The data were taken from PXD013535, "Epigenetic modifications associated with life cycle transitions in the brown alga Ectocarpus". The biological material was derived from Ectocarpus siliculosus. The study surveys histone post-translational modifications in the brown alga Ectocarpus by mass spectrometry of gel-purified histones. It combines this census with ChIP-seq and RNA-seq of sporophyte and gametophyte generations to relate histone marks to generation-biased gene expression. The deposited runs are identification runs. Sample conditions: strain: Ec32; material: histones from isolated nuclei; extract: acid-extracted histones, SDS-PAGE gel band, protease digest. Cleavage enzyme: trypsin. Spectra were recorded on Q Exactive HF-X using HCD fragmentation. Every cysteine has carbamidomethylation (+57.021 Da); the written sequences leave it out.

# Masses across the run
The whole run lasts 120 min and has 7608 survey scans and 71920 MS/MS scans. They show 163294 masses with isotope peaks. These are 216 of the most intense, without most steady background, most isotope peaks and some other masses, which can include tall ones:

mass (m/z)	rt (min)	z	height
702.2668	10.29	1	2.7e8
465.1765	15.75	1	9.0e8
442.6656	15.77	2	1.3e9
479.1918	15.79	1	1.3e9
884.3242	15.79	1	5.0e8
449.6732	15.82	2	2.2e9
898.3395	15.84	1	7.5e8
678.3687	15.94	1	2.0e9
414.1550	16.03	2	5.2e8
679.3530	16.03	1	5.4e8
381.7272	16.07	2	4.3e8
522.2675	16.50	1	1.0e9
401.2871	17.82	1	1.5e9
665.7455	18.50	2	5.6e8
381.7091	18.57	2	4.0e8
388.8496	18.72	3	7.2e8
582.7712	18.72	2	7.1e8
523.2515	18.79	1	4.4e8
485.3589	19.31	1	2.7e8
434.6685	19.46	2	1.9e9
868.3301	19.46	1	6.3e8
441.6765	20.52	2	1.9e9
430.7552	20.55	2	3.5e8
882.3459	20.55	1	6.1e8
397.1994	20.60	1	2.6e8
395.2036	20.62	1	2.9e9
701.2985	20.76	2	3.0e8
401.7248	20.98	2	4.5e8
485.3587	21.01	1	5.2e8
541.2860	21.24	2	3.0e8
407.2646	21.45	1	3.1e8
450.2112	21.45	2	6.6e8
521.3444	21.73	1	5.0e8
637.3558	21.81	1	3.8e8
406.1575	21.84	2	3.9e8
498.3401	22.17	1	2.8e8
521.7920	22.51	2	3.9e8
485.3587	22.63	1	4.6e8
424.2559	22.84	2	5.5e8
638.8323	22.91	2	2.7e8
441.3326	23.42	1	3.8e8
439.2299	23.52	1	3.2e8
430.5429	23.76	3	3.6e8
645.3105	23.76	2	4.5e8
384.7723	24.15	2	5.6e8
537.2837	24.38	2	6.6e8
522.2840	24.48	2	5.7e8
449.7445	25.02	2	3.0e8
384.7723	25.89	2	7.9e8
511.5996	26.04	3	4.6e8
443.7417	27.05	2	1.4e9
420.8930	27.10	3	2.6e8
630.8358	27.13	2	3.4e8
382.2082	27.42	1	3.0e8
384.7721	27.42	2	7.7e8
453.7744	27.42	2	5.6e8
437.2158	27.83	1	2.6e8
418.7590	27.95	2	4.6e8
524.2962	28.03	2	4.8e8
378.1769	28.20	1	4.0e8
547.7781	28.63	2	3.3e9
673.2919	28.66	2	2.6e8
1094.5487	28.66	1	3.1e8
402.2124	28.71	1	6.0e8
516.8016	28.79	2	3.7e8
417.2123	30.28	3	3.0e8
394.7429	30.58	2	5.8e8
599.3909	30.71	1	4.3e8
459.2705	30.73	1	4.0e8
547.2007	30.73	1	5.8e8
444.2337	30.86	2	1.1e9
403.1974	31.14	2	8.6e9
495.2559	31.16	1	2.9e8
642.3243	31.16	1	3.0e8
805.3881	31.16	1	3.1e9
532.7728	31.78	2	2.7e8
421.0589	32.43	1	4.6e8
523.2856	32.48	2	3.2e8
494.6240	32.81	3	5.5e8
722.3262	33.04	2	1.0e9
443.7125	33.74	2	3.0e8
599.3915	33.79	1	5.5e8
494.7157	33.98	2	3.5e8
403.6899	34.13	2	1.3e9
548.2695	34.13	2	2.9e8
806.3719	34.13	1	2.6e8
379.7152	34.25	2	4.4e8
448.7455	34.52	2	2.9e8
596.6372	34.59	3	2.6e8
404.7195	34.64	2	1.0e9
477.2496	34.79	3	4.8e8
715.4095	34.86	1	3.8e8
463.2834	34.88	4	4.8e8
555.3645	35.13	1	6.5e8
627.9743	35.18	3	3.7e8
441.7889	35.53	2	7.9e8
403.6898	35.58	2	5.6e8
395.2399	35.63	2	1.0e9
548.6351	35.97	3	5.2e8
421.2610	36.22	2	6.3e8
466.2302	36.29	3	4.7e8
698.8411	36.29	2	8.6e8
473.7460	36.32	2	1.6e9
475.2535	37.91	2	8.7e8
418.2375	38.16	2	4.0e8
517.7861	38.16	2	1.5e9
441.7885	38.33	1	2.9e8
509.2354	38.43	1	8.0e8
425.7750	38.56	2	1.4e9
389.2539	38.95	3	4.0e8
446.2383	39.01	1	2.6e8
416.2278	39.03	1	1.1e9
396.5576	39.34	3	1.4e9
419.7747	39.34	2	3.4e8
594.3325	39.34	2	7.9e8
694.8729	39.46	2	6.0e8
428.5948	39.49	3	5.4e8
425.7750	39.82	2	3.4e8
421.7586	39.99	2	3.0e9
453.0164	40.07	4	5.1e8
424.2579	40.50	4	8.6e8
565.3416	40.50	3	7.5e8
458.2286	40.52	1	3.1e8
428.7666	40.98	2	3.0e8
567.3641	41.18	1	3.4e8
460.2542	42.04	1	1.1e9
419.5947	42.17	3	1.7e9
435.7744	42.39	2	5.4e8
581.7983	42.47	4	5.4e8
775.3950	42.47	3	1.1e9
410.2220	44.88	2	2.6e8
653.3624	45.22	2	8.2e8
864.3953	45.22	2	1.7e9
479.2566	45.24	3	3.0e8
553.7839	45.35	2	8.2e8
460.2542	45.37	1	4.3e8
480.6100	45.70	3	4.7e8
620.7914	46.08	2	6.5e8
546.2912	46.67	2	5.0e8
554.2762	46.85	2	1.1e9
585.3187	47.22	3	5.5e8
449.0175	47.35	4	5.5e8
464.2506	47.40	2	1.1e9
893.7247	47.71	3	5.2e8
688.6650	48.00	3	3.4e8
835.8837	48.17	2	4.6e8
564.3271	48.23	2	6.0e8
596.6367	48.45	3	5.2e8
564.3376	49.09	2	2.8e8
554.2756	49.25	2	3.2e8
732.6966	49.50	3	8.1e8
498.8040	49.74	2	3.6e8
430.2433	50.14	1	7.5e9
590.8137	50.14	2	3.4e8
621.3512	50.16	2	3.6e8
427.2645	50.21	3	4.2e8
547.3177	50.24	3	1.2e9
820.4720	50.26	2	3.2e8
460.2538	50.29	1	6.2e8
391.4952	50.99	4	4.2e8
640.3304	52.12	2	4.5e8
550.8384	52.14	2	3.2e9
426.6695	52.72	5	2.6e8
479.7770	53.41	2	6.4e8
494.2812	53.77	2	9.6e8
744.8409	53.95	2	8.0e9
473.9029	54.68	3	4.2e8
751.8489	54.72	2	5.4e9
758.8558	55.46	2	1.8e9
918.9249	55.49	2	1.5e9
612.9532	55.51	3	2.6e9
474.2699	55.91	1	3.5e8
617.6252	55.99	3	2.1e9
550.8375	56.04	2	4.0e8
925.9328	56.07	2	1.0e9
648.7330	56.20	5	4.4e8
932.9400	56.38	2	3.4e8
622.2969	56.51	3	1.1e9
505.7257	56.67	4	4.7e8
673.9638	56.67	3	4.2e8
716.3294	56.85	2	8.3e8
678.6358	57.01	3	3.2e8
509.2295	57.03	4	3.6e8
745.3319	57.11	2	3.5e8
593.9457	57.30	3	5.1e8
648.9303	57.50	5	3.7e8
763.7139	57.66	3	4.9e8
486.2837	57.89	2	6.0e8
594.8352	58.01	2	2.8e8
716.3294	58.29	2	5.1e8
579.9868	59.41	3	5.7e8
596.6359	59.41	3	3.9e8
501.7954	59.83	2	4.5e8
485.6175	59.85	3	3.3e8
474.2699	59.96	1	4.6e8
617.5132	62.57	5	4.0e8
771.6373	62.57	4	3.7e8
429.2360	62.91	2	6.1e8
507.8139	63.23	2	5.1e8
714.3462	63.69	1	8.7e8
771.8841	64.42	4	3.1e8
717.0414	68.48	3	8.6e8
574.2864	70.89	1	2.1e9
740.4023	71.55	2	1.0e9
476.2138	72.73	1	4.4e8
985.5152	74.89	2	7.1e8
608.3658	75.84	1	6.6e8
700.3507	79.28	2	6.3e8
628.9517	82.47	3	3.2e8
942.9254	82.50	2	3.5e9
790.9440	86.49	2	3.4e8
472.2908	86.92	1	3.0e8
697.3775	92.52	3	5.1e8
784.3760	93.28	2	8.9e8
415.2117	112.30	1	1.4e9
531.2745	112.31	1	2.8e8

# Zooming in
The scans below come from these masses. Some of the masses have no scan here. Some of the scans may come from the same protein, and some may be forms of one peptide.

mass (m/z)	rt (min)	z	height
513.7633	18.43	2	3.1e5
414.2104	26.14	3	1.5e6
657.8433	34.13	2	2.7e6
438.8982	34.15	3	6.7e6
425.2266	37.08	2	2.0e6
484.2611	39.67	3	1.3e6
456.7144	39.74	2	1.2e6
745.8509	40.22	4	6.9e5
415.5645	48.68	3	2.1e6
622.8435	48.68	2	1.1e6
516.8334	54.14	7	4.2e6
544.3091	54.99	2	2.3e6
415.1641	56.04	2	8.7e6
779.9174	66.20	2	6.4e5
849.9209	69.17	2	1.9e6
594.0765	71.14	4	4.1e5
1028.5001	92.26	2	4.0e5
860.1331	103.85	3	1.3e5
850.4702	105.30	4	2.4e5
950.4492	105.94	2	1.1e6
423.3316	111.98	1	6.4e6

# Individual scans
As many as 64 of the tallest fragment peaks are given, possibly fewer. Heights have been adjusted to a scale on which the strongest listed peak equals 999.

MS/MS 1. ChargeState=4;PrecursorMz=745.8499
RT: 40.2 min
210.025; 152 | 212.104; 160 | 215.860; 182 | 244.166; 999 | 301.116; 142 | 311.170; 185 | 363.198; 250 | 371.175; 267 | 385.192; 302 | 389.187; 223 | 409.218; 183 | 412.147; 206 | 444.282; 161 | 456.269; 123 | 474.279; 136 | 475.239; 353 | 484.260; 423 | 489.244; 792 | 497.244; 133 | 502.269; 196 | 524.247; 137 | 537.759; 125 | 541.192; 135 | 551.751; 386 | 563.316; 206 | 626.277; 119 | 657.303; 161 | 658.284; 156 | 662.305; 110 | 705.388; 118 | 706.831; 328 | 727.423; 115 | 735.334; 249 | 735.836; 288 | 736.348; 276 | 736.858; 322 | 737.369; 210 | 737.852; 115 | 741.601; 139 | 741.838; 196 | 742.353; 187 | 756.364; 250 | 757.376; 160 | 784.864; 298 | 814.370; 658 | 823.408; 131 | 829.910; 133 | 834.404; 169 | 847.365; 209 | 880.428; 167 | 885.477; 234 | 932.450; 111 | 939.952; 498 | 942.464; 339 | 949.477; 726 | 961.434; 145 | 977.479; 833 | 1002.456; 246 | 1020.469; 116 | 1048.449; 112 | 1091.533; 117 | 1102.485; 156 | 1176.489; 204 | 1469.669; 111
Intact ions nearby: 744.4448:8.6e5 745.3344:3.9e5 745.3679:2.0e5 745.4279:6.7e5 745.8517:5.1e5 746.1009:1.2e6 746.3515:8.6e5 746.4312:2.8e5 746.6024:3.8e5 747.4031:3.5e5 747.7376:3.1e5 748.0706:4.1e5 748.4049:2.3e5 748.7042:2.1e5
Annotated peaks: 212.104 int(PN) | 311.170 int(PNV) | 409.218 y(3) | 489.244 y(9) 2+ | 524.247 y(4) | 537.759 y(10)-NH3 2+ | 551.751 b(9) 2+ | 657.303 b(11) 2+ | 658.284 b(5) | 706.831 b(12) 2+ | 735.334 y(13) 2+ | 735.836 y(13) 2+ M+1 | 741.601 prec-NH3 4+ | 756.364 b(13) 2+ | 784.864 y(14) 2+ | 814.370 b(7) | 823.408 y(7) | 829.910 b(14) 2+ | 834.404 y(15) 2+ | 880.428 y(8) | 939.952 y(17) 2+ | 942.464 b(8) | 977.479 y(9) | 1002.456 b(17) 2+ | 1091.533 y(10) | 1102.485 b(9) | 1469.669 y(13)
Leading candidate: NREEEGVKCPNVVFCANPGGNKDYAR
Conf.: 0.99
From: Contains domains for prephenate dehydrogenase and nucleoside-diphosphate-sugar epimerases (TyrA/WcaG, D7FTF3)

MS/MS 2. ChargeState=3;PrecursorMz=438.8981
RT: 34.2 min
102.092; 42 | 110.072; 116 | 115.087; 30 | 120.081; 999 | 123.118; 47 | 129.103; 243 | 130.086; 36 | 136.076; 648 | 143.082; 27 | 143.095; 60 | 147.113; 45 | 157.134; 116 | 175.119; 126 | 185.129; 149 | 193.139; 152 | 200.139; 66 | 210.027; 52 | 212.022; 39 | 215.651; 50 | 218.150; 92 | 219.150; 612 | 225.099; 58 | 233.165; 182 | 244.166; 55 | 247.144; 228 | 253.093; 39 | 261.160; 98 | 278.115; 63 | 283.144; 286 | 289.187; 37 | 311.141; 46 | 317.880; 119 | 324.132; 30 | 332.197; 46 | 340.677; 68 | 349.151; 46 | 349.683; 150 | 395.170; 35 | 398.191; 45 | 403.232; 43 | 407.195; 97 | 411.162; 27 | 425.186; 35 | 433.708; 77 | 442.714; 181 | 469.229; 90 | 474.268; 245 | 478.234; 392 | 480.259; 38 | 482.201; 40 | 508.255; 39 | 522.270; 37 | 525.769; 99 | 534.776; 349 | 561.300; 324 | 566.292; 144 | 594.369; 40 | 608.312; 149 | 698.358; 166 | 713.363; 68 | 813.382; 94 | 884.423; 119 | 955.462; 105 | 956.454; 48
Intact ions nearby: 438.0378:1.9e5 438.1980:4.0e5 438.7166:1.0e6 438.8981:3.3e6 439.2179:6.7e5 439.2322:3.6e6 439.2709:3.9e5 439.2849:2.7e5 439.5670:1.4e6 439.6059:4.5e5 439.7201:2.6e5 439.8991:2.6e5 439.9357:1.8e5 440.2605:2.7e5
Annotated peaks: 110.072 Imm-H | 115.087 int(AA-CO) | 120.081 Imm-F | 143.082 int(AA) | 157.134 int(LA-CO) | 175.119 y(1) | 185.129 int(LA) | 219.150 a(2) | 225.099 int(HS) | 233.165 int(FL-CO) | 247.144 b(2) | 253.093 int(DH) | 261.160 int(FL) | 324.132 int(ADH) | 332.197 int(FLA) | 340.677 y(6)-H2O 2+ | 349.683 y(6) 2+ | 395.170 int(AADH) | 398.191 y(7)-H2O 2+ | 403.232 int(FLAA) | 407.195 y(7) 2+ | 411.162 int(ADHS) | 433.708 y(8)-H2O 2+ | 442.714 y(8) 2+ | 469.229 y(9)-H2O 2+ | 474.268 y(4) | 478.234 y(9) 2+ | 525.769 y(10)-H2O 2+ | 534.776 y(10) 2+ | 561.300 y(5) | 608.312 y(11) 2+ | 698.358 y(6) | 813.382 y(7) | 884.423 y(8) | 955.462 y(9)
Leading candidate: VFLAADHSPTTR
Conf.: 0.99
From: Contains domains for prephenate dehydrogenase and nucleoside-diphosphate-sugar epimerases (TyrA/WcaG, D7FTF3)

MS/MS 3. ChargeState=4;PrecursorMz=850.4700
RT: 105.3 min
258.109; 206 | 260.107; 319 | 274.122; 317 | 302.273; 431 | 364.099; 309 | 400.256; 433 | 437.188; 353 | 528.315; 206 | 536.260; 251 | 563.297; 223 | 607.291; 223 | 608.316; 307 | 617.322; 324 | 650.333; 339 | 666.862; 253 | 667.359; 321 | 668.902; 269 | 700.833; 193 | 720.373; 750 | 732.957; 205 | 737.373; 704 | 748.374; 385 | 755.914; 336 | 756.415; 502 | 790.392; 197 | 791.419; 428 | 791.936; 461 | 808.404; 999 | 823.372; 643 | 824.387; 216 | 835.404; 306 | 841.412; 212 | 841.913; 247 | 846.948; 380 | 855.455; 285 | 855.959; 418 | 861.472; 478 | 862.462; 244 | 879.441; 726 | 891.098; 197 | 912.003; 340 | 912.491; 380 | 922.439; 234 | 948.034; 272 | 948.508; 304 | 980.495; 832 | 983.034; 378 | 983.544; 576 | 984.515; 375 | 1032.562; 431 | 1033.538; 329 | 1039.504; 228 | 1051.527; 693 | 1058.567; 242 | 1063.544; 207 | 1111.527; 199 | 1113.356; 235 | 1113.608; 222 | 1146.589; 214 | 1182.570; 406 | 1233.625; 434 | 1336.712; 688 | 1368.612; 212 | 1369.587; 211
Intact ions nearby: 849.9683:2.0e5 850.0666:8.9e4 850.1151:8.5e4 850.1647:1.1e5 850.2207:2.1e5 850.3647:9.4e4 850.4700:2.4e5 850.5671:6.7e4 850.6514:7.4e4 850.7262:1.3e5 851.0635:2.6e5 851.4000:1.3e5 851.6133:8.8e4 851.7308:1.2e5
Annotated peaks: 258.109 int(DAA) | 400.256 y(4) | 528.315 y(6) | 608.316 b(12)-H2O 2+ | 617.322 b(12) 2+ | 666.862 b(13) 2+ | 667.359 b(13) 2+ M+1 | 755.914 y(15) 2+ | 756.415 y(15) 2+ M+1 | 791.419 y(16) 2+ | 846.948 y(17)-NH3 2+ | 855.455 y(17) 2+ | 855.959 y(17) 2+ M+1 | 912.003 y(18) 2+ | 983.034 y(20) 2+ | 983.544 y(20) 2+ M+1 | 1032.562 y(21) 2+ | 1058.567 b(10)-NH3 | 1233.625 b(12)
Leading candidate: INLVSYKDAASAVVAALQAGINQIKDVDGAPGVK as its M+3 isotope
Conf.: 0.90
From: Contains domains for prephenate dehydrogenase and nucleoside-diphosphate-sugar epimerases (TyrA/WcaG, D7FTF3)

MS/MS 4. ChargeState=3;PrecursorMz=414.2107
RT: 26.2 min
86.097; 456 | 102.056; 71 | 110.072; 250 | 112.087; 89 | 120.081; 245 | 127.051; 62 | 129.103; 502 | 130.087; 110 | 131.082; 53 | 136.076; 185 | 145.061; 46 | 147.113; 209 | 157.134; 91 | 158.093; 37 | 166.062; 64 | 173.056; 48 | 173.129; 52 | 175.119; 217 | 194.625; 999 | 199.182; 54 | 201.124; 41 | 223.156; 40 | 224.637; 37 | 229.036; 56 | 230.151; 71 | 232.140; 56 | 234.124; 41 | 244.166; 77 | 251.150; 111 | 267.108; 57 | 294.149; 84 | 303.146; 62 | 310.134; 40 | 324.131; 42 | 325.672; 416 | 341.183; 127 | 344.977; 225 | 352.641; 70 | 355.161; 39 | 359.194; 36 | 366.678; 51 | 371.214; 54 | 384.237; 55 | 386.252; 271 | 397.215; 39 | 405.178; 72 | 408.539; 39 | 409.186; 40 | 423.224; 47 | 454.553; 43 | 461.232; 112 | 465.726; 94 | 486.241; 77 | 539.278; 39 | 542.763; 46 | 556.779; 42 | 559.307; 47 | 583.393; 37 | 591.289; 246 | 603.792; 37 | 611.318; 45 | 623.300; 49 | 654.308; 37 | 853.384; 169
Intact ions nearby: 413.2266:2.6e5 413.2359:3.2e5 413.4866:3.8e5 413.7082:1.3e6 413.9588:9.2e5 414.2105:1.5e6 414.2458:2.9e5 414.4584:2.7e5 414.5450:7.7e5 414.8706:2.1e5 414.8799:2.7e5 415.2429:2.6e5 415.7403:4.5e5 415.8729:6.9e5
Annotated peaks: 112.087 Imm-R-NH3 | 120.081 Imm-F | 136.076 Imm-Y | 158.093 y(1)-NH3 | 175.119 y(1) | 194.625 y(3) 2+ | 303.146 b(2)-NH3 | 325.672 y(5) 2+ | 371.214 y(3)-NH3 | 408.539 prec-NH3 3+ | 461.232 y(8) 2+ | 486.241 y(4)-NH3 | 539.278 y(9) 2+ | 591.289 b(5) | 853.384 b(7)
Leading candidate: YRGVDFDGRR
Conf.: 0.90
From: Uncharacterized protein (Esi_0035_0149, D7FYY5)

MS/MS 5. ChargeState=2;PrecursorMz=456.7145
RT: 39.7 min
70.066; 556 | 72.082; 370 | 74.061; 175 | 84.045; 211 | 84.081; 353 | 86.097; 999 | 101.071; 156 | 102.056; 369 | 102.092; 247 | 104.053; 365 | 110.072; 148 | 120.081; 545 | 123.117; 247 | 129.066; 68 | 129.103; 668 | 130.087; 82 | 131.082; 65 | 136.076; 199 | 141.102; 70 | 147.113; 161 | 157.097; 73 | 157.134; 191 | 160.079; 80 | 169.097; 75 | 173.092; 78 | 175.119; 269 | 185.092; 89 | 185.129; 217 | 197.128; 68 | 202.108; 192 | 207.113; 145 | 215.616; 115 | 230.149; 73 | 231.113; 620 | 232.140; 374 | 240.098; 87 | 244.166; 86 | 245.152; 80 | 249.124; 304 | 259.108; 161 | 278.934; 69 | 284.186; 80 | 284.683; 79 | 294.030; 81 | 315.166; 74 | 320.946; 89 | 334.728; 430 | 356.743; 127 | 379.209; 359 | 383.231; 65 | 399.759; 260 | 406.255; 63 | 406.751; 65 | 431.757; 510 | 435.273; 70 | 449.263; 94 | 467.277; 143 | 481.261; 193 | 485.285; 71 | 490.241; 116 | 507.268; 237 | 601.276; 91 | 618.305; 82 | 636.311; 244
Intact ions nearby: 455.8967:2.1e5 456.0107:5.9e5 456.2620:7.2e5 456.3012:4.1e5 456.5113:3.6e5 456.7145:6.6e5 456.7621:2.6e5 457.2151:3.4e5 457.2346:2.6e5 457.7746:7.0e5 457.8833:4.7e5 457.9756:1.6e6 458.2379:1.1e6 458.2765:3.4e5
Annotated peaks: 84.045 Imm-E-H2O | 101.071 Imm-Q | 102.056 a(1) | 120.081 Imm-F | 175.119 y(1) | 232.140 y(2) | 249.124 a(2) | 259.108 b(2)-H2O | 379.209 y(3) | 490.241 y(4)-NH3 | 507.268 y(4) | 618.305 y(5)-H2O | 636.311 y(5)
Leading candidate: EFEQFGR
Conf.: 0.90
From: RRM domain-containing protein (Esi_0048_0093, D7G2P6)

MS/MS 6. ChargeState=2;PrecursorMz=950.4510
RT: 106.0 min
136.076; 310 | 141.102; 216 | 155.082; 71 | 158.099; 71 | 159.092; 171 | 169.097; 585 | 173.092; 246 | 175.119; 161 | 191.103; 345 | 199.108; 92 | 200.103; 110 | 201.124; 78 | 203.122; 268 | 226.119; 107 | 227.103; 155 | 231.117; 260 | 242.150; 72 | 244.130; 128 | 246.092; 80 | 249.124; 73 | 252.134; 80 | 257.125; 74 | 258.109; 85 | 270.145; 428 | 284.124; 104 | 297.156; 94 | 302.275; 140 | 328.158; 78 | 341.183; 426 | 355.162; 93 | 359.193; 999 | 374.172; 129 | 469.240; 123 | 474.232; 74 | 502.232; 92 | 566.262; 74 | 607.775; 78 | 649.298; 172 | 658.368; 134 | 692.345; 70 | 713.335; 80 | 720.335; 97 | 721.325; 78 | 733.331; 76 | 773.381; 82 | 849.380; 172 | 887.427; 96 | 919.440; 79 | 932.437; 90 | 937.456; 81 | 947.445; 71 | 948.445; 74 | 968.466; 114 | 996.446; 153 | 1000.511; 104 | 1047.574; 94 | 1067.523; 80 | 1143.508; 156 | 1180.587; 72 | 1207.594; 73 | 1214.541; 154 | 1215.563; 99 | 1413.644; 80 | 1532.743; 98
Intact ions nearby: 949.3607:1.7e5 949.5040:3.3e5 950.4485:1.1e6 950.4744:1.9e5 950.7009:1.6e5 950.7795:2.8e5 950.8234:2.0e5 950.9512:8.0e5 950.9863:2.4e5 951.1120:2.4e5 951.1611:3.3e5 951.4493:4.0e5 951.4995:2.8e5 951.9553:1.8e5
Annotated peaks: 173.092 y(2)-H2O | 191.103 y(2) | 200.103 int(AAG) | 226.119 b(3) | 244.130 y(3)-H2O | 252.134 int(PAT-H2O) | 257.125 int(GAQ) | 270.145 int(PAT) | 284.124 int(GPE) | 297.156 int(AQP) | 341.183 y(4)-H2O | 355.162 b(4) | 359.193 y(4) | 374.172 int(PEF) | 469.240 y(5)-H2O | 474.232 a(5) | 502.232 b(5) | 649.298 b(6) | 692.345 a(7) | 720.335 b(7) | 849.380 b(8) | 887.427 y(10)-NH3 | 996.446 b(9) | 1143.508 b(10) | 1214.541 b(11) | 1413.644 b(14)
Leading candidate: AGPEFFAEFFAAGAQPATA
Conf.: 0.99
From: hydroxymethylbilane synthase (PBGD, D7FMY2)

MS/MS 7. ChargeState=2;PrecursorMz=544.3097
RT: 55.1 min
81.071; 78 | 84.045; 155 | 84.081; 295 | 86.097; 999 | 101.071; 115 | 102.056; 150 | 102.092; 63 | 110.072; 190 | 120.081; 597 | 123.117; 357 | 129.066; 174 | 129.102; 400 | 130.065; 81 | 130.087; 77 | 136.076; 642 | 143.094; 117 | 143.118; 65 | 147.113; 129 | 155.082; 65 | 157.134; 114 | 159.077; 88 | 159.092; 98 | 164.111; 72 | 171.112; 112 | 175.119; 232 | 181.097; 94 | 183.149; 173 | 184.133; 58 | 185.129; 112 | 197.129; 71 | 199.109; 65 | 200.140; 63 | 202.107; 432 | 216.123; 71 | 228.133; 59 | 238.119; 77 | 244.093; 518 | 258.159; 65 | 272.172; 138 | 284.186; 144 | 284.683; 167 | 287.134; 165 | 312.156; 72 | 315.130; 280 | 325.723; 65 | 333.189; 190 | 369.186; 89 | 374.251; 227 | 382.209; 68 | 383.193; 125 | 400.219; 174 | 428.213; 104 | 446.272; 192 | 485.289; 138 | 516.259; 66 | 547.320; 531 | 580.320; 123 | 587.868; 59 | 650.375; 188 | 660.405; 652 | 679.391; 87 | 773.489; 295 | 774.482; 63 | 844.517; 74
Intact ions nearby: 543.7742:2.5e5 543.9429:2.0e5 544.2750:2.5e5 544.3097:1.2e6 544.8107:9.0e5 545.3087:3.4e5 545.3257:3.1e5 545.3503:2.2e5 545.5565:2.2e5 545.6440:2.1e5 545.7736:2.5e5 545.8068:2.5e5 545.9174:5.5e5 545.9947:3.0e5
Annotated peaks: 86.097 Imm-L/I | 101.071 a(2) | 129.066 b(2) | 175.119 y(1) | 244.093 b(3) | 258.159 y(2)-H2O | 287.134 a(4) | 315.130 b(4) | 333.189 y(3) | 400.219 a(5) | 428.213 b(5) | 446.272 y(4) | 547.320 y(5) | 660.405 y(6) | 773.489 y(7)
Leading candidate: AGDALLTIGTR
Conf.: 0.99
From: hydroxymethylbilane synthase (PBGD, D7FMY2)

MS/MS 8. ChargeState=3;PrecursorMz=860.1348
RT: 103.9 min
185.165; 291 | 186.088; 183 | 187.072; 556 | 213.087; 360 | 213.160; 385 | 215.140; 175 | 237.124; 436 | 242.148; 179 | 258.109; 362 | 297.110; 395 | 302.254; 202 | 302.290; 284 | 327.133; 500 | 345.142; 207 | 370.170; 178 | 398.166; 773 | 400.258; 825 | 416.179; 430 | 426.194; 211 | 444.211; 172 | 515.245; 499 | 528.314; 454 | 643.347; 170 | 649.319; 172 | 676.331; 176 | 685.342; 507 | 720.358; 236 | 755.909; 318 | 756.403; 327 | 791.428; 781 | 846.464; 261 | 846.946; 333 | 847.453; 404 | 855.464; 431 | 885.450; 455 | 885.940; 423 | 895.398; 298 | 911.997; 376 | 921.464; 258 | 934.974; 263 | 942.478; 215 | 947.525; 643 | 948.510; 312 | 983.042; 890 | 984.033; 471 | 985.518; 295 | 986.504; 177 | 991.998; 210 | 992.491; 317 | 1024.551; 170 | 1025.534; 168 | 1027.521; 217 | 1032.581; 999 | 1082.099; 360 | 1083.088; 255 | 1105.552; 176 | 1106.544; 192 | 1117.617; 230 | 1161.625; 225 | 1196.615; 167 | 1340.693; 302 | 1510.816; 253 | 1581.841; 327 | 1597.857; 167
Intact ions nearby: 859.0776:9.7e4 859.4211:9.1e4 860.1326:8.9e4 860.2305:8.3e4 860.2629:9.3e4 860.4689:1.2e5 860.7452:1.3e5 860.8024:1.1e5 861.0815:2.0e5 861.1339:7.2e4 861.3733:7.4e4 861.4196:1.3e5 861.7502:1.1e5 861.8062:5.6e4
Annotated peaks: 187.072 b(2) | 242.148 int(LQ) | 258.109 b(3) | 327.133 b(4)-H2O | 345.142 b(4) | 398.166 b(5)-H2O | 400.258 y(4) | 416.179 b(5) | 515.245 b(6) | 528.314 y(6) | 643.347 y(7) | 685.342 b(8) | 755.909 y(15) 2+ | 756.403 b(9) | 791.428 y(16) 2+ | 846.464 y(17)-H2O 2+ | 846.946 y(17)-NH3 2+ | 847.453 y(17)-NH3 2+ M+1 | 855.464 y(17) 2+ | 911.997 y(18) 2+ | 947.525 y(19) 2+ | 983.042 y(20) 2+ | 985.518 y(10) | 1032.581 y(21) 2+ | 1082.099 y(22) 2+ | 1117.617 y(23) 2+ | 1340.693 y(13) | 1510.816 y(15) | 1581.841 y(16)
Leading candidate: DAASAVVAALQAGINQIKDVDGAPGVK
Conf.: 0.99
From: Contains domains for prephenate dehydrogenase and nucleoside-diphosphate-sugar epimerases (TyrA/WcaG, D7FTF3)

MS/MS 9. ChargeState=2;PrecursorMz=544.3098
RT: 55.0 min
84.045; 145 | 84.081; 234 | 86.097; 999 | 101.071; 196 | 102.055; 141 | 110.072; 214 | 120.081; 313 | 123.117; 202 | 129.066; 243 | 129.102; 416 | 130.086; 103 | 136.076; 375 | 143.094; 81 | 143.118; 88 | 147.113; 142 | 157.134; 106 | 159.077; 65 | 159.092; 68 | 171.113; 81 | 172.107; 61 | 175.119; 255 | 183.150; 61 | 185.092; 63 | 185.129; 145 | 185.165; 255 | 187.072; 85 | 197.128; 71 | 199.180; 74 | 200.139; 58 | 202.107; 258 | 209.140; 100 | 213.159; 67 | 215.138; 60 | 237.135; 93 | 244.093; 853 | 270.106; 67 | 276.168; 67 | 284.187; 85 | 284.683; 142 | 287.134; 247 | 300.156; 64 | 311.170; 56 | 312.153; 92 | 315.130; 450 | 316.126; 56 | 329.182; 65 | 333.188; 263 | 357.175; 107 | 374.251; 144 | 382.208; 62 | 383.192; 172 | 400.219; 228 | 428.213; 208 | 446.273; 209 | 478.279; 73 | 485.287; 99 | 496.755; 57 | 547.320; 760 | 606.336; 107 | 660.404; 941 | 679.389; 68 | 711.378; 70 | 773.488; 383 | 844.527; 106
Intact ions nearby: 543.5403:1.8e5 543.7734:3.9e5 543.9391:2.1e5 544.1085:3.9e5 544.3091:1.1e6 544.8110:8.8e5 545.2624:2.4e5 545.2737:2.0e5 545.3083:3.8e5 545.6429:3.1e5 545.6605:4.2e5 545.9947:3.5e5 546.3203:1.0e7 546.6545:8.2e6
Same precursor as scan 7 and at about the same time. Shared peaks include scan 7's b(4), b(5), y(1), y(3), y(4), y(5), y(6) and y(7).
Annotated peaks: 86.097 Imm-L/I | 101.071 a(2) | 129.066 b(2) | 143.118 int(IG-CO) | 157.134 int(AL-CO) | 159.077 int(GT) | 171.113 int(IG) | 175.119 y(1) | 185.129 int(AL) | 187.072 int(DA) | 197.128 int(LT-H2O) | 215.138 int(LT) | 244.093 b(3) | 276.168 y(2) | 287.134 a(4) | 300.156 int(DAL) | 315.130 b(4) | 333.188 y(3) | 357.175 int(GDAL) | 400.219 a(5) | 428.213 b(5) | 446.273 y(4) | 547.320 y(5) | 660.404 y(6) | 773.488 y(7) | 844.527 y(8)
Leading candidate: AGDALLTIGTR
Conf.: 0.99
From: hydroxymethylbilane synthase (PBGD, D7FMY2)

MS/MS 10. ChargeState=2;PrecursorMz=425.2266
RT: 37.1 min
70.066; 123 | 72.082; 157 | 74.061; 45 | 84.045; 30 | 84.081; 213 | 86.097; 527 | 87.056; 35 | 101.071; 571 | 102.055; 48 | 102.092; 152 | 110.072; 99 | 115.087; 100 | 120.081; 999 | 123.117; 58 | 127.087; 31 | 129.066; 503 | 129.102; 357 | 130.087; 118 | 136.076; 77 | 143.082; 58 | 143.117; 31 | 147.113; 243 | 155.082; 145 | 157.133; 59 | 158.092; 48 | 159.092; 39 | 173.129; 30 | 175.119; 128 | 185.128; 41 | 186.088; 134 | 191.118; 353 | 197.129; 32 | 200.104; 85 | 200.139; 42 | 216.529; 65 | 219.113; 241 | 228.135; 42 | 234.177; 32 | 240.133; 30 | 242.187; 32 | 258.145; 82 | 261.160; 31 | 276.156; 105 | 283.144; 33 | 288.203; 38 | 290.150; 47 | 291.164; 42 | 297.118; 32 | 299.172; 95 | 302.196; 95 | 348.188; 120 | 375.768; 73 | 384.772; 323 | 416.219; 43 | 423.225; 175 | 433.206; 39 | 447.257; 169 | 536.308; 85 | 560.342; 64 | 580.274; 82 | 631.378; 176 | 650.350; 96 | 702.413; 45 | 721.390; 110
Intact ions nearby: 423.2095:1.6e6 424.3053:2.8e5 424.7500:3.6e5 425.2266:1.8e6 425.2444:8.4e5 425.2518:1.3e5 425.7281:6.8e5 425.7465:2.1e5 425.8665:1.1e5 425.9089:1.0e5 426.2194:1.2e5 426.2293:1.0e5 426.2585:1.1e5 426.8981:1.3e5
Annotated peaks: 84.045 Imm-E-H2O | 84.081 Imm-K-NH3 | 86.097 Imm-L/I | 87.056 Imm-N | 101.071 a(2) | 102.055 Imm-E | 115.087 int(AA-CO) | 120.081 Imm-F | 129.066 b(2) | 129.102 y(1)-H2O | 130.087 y(1)-NH3 | 143.082 int(AA) | 147.113 y(1) | 158.092 int(AN-CO) | 186.088 int(AN) | 200.104 b(3) | 200.139 int(NL-CO) | 228.135 int(NL) | 258.145 y(2)-H2O | 261.160 int(LF) | 276.156 y(2) | 297.118 b(4)-NH3 | 299.172 int(ANL) | 416.219 prec-H2O 2+ | 423.225 y(3) | 536.308 y(4) | 650.350 y(5) | 721.390 y(6)
Leading candidate: GAANLFEK
Conf.: 0.99
From: RRM domain-containing protein (Esi_0048_0093, D7G2P6)

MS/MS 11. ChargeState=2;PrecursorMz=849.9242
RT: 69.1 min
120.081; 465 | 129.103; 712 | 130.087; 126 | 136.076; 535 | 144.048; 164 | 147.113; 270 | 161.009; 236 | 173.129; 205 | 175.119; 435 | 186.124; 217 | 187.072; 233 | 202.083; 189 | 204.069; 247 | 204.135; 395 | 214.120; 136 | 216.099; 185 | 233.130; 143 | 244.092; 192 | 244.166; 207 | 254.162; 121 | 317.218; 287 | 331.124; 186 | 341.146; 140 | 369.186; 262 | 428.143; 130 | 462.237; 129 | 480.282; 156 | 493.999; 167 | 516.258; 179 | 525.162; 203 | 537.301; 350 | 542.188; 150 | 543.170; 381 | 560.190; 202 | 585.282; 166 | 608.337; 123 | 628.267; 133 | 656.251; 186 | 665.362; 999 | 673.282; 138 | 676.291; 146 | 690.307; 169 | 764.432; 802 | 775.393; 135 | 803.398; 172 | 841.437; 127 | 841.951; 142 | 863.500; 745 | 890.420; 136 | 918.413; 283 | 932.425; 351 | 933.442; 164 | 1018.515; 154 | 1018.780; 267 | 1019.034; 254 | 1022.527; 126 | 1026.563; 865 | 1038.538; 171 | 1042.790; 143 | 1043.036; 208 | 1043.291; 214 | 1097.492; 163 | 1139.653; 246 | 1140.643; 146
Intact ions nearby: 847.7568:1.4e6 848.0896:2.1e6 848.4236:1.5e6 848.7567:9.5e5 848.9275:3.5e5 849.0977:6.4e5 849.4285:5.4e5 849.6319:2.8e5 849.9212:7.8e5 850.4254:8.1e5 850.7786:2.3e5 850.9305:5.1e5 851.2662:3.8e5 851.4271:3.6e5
Annotated peaks: 129.103 y(1)-H2O | 130.087 y(1)-NH3 | 136.076 Imm-Y | 147.113 y(1) | 186.124 y(2)-H2O | 187.072 int(GE) | 202.083 b(3) | 204.135 y(2) | 216.099 int(EN-CO) | 244.092 int(EN) | 317.218 y(3) | 331.124 b(4) | 428.143 b(5)-NH3 | 480.282 y(4) | 537.301 y(5) | 542.188 b(6)-H2O | 543.170 b(6)-NH3 | 560.190 b(6) | 608.337 y(6) | 656.251 b(7)-NH3 | 665.362 y(7) | 673.282 b(7) | 764.432 y(8) | 863.500 y(9) | 1026.563 y(10) | 1139.653 y(11)
Leading candidate: SGGENDLYVVGAGYLGK
Conf.: 0.99
From: Contains domains for prephenate dehydrogenase and nucleoside-diphosphate-sugar epimerases (TyrA/WcaG, D7FTF3)

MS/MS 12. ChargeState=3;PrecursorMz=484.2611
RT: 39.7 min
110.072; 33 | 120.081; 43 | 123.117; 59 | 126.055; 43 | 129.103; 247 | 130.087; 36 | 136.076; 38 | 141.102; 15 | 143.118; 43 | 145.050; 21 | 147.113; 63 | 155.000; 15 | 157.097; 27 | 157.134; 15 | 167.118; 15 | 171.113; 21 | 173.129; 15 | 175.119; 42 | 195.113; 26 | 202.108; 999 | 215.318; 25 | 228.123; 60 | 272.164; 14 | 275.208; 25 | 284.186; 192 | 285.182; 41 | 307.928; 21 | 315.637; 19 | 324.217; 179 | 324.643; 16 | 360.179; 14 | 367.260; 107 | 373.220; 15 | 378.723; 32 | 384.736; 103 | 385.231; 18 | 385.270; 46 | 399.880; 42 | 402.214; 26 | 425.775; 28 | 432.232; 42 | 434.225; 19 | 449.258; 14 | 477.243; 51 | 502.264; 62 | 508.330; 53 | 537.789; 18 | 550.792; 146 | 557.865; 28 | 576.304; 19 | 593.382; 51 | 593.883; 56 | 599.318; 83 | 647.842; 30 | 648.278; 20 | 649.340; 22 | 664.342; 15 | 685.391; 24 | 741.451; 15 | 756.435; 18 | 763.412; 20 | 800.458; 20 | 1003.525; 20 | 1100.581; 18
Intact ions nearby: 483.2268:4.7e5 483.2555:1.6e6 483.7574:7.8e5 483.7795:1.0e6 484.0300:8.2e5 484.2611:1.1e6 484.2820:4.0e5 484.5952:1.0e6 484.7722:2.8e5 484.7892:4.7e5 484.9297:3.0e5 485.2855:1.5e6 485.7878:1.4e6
Annotated peaks: 120.081 Imm-F | 129.103 a(2) | 157.097 b(2) | 175.119 y(1) | 373.220 y(3) | 399.880 y(10) 3+ | 432.232 y(11) 3+ | 502.264 y(4) | 550.792 y(9) 2+ | 599.318 y(10) 2+ | 647.842 y(11) 2+ | 649.340 y(5) | 1003.525 y(8) | 1100.581 y(9)
Leading candidate: GVPPPPEKFETPR
Conf.: 0.99
From: RRM domain-containing protein (Esi_0048_0093, D7G2P6)

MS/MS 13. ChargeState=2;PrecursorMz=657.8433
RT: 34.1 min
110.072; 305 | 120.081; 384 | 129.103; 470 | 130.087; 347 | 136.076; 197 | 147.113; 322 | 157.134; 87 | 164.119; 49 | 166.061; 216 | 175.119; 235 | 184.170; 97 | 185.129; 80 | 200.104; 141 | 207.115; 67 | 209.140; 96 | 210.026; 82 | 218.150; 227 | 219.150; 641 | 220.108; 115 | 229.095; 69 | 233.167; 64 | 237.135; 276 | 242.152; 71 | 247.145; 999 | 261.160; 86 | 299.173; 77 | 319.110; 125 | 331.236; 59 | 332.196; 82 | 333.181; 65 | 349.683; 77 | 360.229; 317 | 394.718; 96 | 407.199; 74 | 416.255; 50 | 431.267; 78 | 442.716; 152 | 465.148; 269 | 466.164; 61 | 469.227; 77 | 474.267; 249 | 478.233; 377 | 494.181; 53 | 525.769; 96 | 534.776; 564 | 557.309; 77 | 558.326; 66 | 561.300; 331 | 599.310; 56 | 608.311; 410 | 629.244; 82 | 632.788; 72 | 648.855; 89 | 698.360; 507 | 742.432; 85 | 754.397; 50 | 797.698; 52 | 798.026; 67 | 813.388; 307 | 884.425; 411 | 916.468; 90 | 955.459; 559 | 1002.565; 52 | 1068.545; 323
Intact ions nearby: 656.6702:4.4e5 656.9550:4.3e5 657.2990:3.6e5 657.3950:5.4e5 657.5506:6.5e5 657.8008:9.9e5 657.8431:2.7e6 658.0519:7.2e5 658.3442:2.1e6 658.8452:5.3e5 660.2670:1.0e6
Same neutral mass as scan 2, in a different charge state and at about the same time. Shared peaks include that scan's y(7), y(7) 2+, y(8), y(8) 2+, y(9), y(9) 2+, y(10) 2+ and y(11) 2+.
Annotated peaks: 110.072 Imm-H | 120.081 Imm-F | 157.134 int(LA-CO) | 175.119 y(1) | 185.129 int(LA) | 219.150 a(2) | 233.167 int(FL-CO) | 247.145 b(2) | 261.160 int(FL) | 332.196 int(FLA) | 349.683 y(6) 2+ | 360.229 b(3) | 407.199 y(7) 2+ | 431.267 b(4) | 442.716 y(8) 2+ | 469.227 y(9)-H2O 2+ | 474.267 y(4) | 478.233 y(9) 2+ | 525.769 y(10)-H2O 2+ | 534.776 y(10) 2+ | 561.300 y(5) | 608.311 y(11) 2+ | 698.360 y(6) | 754.397 b(7) | 813.388 y(7) | 884.425 y(8) | 955.459 y(9) | 1068.545 y(10)
Leading candidate: VFLAADHSPTTR
Conf.: 0.99
From: Contains domains for prephenate dehydrogenase and nucleoside-diphosphate-sugar epimerases (TyrA/WcaG, D7FTF3)

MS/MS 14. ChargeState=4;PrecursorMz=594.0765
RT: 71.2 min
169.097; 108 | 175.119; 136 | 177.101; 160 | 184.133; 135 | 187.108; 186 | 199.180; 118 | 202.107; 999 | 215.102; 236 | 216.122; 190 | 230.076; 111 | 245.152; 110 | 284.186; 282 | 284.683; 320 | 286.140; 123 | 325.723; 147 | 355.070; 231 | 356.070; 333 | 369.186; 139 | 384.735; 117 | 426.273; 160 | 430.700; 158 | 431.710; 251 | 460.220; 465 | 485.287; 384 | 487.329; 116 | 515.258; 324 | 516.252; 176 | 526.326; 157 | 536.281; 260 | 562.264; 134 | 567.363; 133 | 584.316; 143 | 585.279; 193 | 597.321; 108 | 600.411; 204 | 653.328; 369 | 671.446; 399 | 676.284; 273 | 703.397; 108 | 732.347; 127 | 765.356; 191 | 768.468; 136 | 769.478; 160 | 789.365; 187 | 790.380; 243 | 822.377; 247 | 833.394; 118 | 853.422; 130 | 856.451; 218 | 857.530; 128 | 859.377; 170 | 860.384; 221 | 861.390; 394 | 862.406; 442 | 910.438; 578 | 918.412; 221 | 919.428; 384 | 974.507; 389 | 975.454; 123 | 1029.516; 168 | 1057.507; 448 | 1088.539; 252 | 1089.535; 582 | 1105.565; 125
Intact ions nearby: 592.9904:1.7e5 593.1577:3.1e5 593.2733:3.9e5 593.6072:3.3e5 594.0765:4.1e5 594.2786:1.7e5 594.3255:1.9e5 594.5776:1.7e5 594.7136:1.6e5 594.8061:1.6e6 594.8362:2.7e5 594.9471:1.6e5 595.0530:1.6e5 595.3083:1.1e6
Annotated peaks: 487.329 y(4) | 584.316 b(5) | 600.411 y(5) | 671.446 y(6) | 975.454 b(8) | 1088.539 b(9) | 1089.535 b(9) M+1
Leading candidate: RLGEQFDELKEEGAVAIQVIK as its M+1 isotope
Conf.: 0.80
From: hydroxymethylbilane synthase (PBGD, D7FMY2), if the peptide is right

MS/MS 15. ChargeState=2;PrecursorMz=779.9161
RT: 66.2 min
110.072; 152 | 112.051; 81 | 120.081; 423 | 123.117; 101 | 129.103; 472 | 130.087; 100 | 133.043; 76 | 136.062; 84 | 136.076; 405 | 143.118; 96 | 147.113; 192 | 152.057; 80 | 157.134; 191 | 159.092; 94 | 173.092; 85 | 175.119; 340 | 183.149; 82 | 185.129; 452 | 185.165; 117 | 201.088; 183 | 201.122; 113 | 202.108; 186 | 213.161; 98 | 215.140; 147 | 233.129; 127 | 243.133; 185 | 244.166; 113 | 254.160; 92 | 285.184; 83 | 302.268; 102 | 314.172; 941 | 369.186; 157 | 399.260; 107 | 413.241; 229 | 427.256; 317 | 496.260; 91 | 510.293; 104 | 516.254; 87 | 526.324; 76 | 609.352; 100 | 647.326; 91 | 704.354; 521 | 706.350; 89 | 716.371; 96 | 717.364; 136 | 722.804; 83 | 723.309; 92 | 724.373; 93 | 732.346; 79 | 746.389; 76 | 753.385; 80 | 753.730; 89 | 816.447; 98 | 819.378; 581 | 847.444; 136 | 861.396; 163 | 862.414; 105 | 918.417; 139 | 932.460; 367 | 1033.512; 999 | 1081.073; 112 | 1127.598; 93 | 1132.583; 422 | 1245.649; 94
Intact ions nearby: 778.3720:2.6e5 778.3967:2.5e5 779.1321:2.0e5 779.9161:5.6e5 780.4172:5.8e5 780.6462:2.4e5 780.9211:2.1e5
Annotated peaks: 133.043 Imm-C(cam) | 157.134 a(2) | 173.092 int(AE-CO) | 175.119 y(1) | 185.129 b(2) | 185.165 int(LV-CO) | 201.088 int(AE) | 201.122 int(VT) | 213.161 int(LV) | 215.140 int(TL) | 243.133 int(EL) | 314.172 b(3) | 399.260 a(4) | 413.241 int(AELV) | 427.256 b(4) | 526.324 b(5) | 647.326 y(6) | 704.354 y(7) | 819.378 y(8) | 932.460 y(9) | 1033.512 y(10) | 1132.583 y(11)
Leading candidate: IAELVTLDGGGCVVR
Conf.: 0.99
From: Contains domains for prephenate dehydrogenase and nucleoside-diphosphate-sugar epimerases (TyrA/WcaG, D7FTF3)

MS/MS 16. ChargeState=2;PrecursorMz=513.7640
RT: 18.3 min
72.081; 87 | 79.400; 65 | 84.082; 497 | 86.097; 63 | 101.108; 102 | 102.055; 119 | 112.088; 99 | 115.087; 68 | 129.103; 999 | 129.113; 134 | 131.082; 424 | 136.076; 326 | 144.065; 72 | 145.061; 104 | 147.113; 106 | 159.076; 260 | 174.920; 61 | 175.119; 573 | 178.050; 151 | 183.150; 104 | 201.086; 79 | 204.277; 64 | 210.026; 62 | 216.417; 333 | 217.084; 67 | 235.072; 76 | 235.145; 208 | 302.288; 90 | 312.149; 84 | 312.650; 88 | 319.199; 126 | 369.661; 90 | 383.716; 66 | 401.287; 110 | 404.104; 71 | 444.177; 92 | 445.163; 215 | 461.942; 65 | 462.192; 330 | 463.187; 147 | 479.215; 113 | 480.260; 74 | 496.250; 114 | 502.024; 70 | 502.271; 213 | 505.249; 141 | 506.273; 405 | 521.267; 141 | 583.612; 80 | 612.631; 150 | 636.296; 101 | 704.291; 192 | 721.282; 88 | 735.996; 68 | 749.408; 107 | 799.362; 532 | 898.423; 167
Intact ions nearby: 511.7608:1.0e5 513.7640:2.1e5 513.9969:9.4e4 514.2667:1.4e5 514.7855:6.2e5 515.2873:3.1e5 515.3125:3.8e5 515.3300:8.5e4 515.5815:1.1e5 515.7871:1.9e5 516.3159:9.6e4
Annotated peaks: 72.081 Imm-V | 84.082 Imm-K-NH3 | 101.108 a(1) | 112.088 Imm-R-NH3 | 129.113 Imm-R | 136.076 Imm-Y | 175.119 y(1) | 505.249 prec-NH3 2+ | 521.267 y(5) | 636.296 y(6) | 799.362 y(7) | 898.423 y(8)
Leading candidate: KVYDSSATR
Conf.: 0.95
From: Contains domains for prephenate dehydrogenase and nucleoside-diphosphate-sugar epimerases (TyrA/WcaG, D7FTF3)

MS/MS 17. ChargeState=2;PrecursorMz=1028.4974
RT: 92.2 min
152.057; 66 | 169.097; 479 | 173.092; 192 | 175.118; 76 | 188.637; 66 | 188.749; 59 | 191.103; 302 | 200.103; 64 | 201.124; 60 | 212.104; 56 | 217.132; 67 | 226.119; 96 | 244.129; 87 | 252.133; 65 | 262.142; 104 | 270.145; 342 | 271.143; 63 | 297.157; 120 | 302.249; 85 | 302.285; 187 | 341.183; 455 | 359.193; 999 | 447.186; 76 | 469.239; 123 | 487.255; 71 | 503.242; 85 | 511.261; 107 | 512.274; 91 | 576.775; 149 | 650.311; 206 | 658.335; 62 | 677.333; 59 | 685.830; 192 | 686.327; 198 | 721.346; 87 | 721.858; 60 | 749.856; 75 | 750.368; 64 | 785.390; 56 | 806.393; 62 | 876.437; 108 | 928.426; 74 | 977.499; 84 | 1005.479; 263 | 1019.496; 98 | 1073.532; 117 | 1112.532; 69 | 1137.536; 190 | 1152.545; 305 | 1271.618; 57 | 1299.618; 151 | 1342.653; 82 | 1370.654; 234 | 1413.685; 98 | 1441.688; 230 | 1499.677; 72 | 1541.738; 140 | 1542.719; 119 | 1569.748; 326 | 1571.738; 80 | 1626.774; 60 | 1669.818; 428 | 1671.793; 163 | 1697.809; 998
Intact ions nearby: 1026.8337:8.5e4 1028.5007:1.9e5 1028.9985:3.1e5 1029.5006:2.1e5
Against scan 6, this peptide measures about 156.09 Da heavier. The peaks in common include that scan's y(2) and y(4). Shifted by that mass: that scan's b(4) to 511.261 (b(5) here), b(5) to 658.335 (b(6) here), b(7) to 876.437 (b(8) here), b(8) to 1005.479 (b(9) here), b(9) to 1152.545 (b(10) here).
Annotated peaks: 169.097 int(PA) | 173.092 y(2)-H2O | 191.103 y(2) | 200.103 int(AQ) | 226.119 int(QP) | 244.129 y(3)-H2O | 252.133 int(PAT-H2O) | 262.142 y(3) | 270.145 int(PAT) | 297.157 int(AQP) | 341.183 y(4)-H2O | 359.193 y(4) | 469.239 y(5)-H2O | 487.255 y(5) | 511.261 b(5) | 576.775 b(10) 2+ | 650.311 b(11) 2+ | 658.335 b(6) | 685.830 b(12) 2+ | 686.327 b(12) 2+ M+1 | 721.346 b(13) 2+ | 749.856 b(14) 2+ | 876.437 b(8) | 1005.479 b(9) | 1019.496 prec-H2O 2+ | 1152.545 b(10) | 1271.618 a(11) | 1299.618 b(11) | 1342.653 a(12) | 1370.654 b(12) | 1441.688 b(13) | 1569.748 b(15) | 1669.818 a(16) | 1697.809 b(16)
Leading candidate: RAGPEFFAEFFAAGAQPATA
Conf.: 0.99
From: hydroxymethylbilane synthase (PBGD, D7FMY2)

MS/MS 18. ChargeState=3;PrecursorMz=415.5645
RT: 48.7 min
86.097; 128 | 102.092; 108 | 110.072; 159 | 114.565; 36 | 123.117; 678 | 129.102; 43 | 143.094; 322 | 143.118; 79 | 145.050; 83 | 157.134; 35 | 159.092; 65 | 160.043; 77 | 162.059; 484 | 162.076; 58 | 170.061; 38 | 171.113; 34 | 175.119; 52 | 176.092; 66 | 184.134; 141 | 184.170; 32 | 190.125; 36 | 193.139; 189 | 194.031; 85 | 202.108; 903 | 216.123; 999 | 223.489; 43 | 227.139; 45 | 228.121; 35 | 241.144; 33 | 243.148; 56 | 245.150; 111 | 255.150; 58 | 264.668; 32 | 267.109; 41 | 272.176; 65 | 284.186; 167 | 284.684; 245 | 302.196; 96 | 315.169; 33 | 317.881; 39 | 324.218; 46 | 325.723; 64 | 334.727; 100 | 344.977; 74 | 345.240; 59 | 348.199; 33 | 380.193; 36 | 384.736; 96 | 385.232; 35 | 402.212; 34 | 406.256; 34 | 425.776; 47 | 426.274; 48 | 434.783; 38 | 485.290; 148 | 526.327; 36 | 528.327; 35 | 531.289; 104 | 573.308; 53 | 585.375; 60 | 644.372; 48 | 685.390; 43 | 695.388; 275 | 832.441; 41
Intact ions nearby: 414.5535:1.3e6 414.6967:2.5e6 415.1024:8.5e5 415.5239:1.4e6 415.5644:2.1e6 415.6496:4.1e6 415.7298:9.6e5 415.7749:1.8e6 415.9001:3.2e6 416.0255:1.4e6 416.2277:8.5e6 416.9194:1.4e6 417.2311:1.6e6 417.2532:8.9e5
Annotated peaks: 86.097 Imm-L/I | 110.072 Imm-H | 143.118 a(2) | 171.113 b(2) | 175.119 y(1) | 348.199 y(5) 2+ | 573.308 y(9) 2+ | 695.388 y(5) | 832.441 y(6)
Leading candidate: VALEHPIYFR
Conf.: 0.90
From: Contains domains for prephenate dehydrogenase and nucleoside-diphosphate-sugar epimerases (TyrA/WcaG, D7FTF3)

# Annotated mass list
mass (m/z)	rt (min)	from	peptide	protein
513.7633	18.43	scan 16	KVYDSSATR	TyrA/WcaG
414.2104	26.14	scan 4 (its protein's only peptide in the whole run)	YRGVDFDGRR	Uncharacterized protein (D7FYY5) (rests on one peptide)
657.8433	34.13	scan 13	VFLAADHSPTTR	TyrA/WcaG
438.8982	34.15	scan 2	VFLAADHSPTTR	TyrA/WcaG
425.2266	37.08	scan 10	GAANLFEK	RRM domain-containing protein (D7G2P6)
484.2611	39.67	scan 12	GVPPPPEKFETPR	RRM domain-containing protein (D7G2P6)
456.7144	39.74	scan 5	EFEQFGR	RRM domain-containing protein (D7G2P6)
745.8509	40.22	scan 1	NREEEGVKCPNVVFCANPGGNKDYAR	TyrA/WcaG
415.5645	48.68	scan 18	VALEHPIYFR	TyrA/WcaG
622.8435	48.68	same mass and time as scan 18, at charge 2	VALEHPIYFR	TyrA/WcaG
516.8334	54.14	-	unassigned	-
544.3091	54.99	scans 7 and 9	AGDALLTIGTR	PBGD
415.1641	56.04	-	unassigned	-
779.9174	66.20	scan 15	IAELVTLDGGGCVVR	TyrA/WcaG
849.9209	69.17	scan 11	SGGENDLYVVGAGYLGK	TyrA/WcaG
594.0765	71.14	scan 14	RLGEQFDELKEEGAVAIQVIK as its M+1 isotope (uncertain)	PBGD, if the peptide is right
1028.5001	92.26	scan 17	RAGPEFFAEFFAAGAQPATA	PBGD
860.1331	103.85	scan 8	DAASAVVAALQAGINQIKDVDGAPGVK	TyrA/WcaG
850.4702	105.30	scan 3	INLVSYKDAASAVVAALQAGINQIKDVDGAPGVK as its M+3 isotope	TyrA/WcaG
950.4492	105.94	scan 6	AGPEFFAEFFAAGAQPATA	PBGD
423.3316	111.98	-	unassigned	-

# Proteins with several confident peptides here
- Scans 1, 2, 3, 8, 11, 13, 15, 16 and 18: 8 peptides of Contains domains for prephenate dehydrogenase and nucleoside-diphosphate-sugar epimerases (TyrA/WcaG, D7FTF3). These scans cover residues 2-18, 58-83, 133-147, 170-203, 206-217, 223-232 and 254-262 of its 306 residues.
- Scans 5, 10 and 12: 3 peptides of RRM domain-containing protein (Esi_0048_0093, D7G2P6). These scans cover residues 62-82 and 140-146 of its 319 residues.
- Scans 6, 7, 9 and 17: 3 peptides of hydroxymethylbilane synthase (PBGD, D7FMY2). These scans cover residues 54-64 and 354-373 of its 373 residues. Scan 14 may belong here too.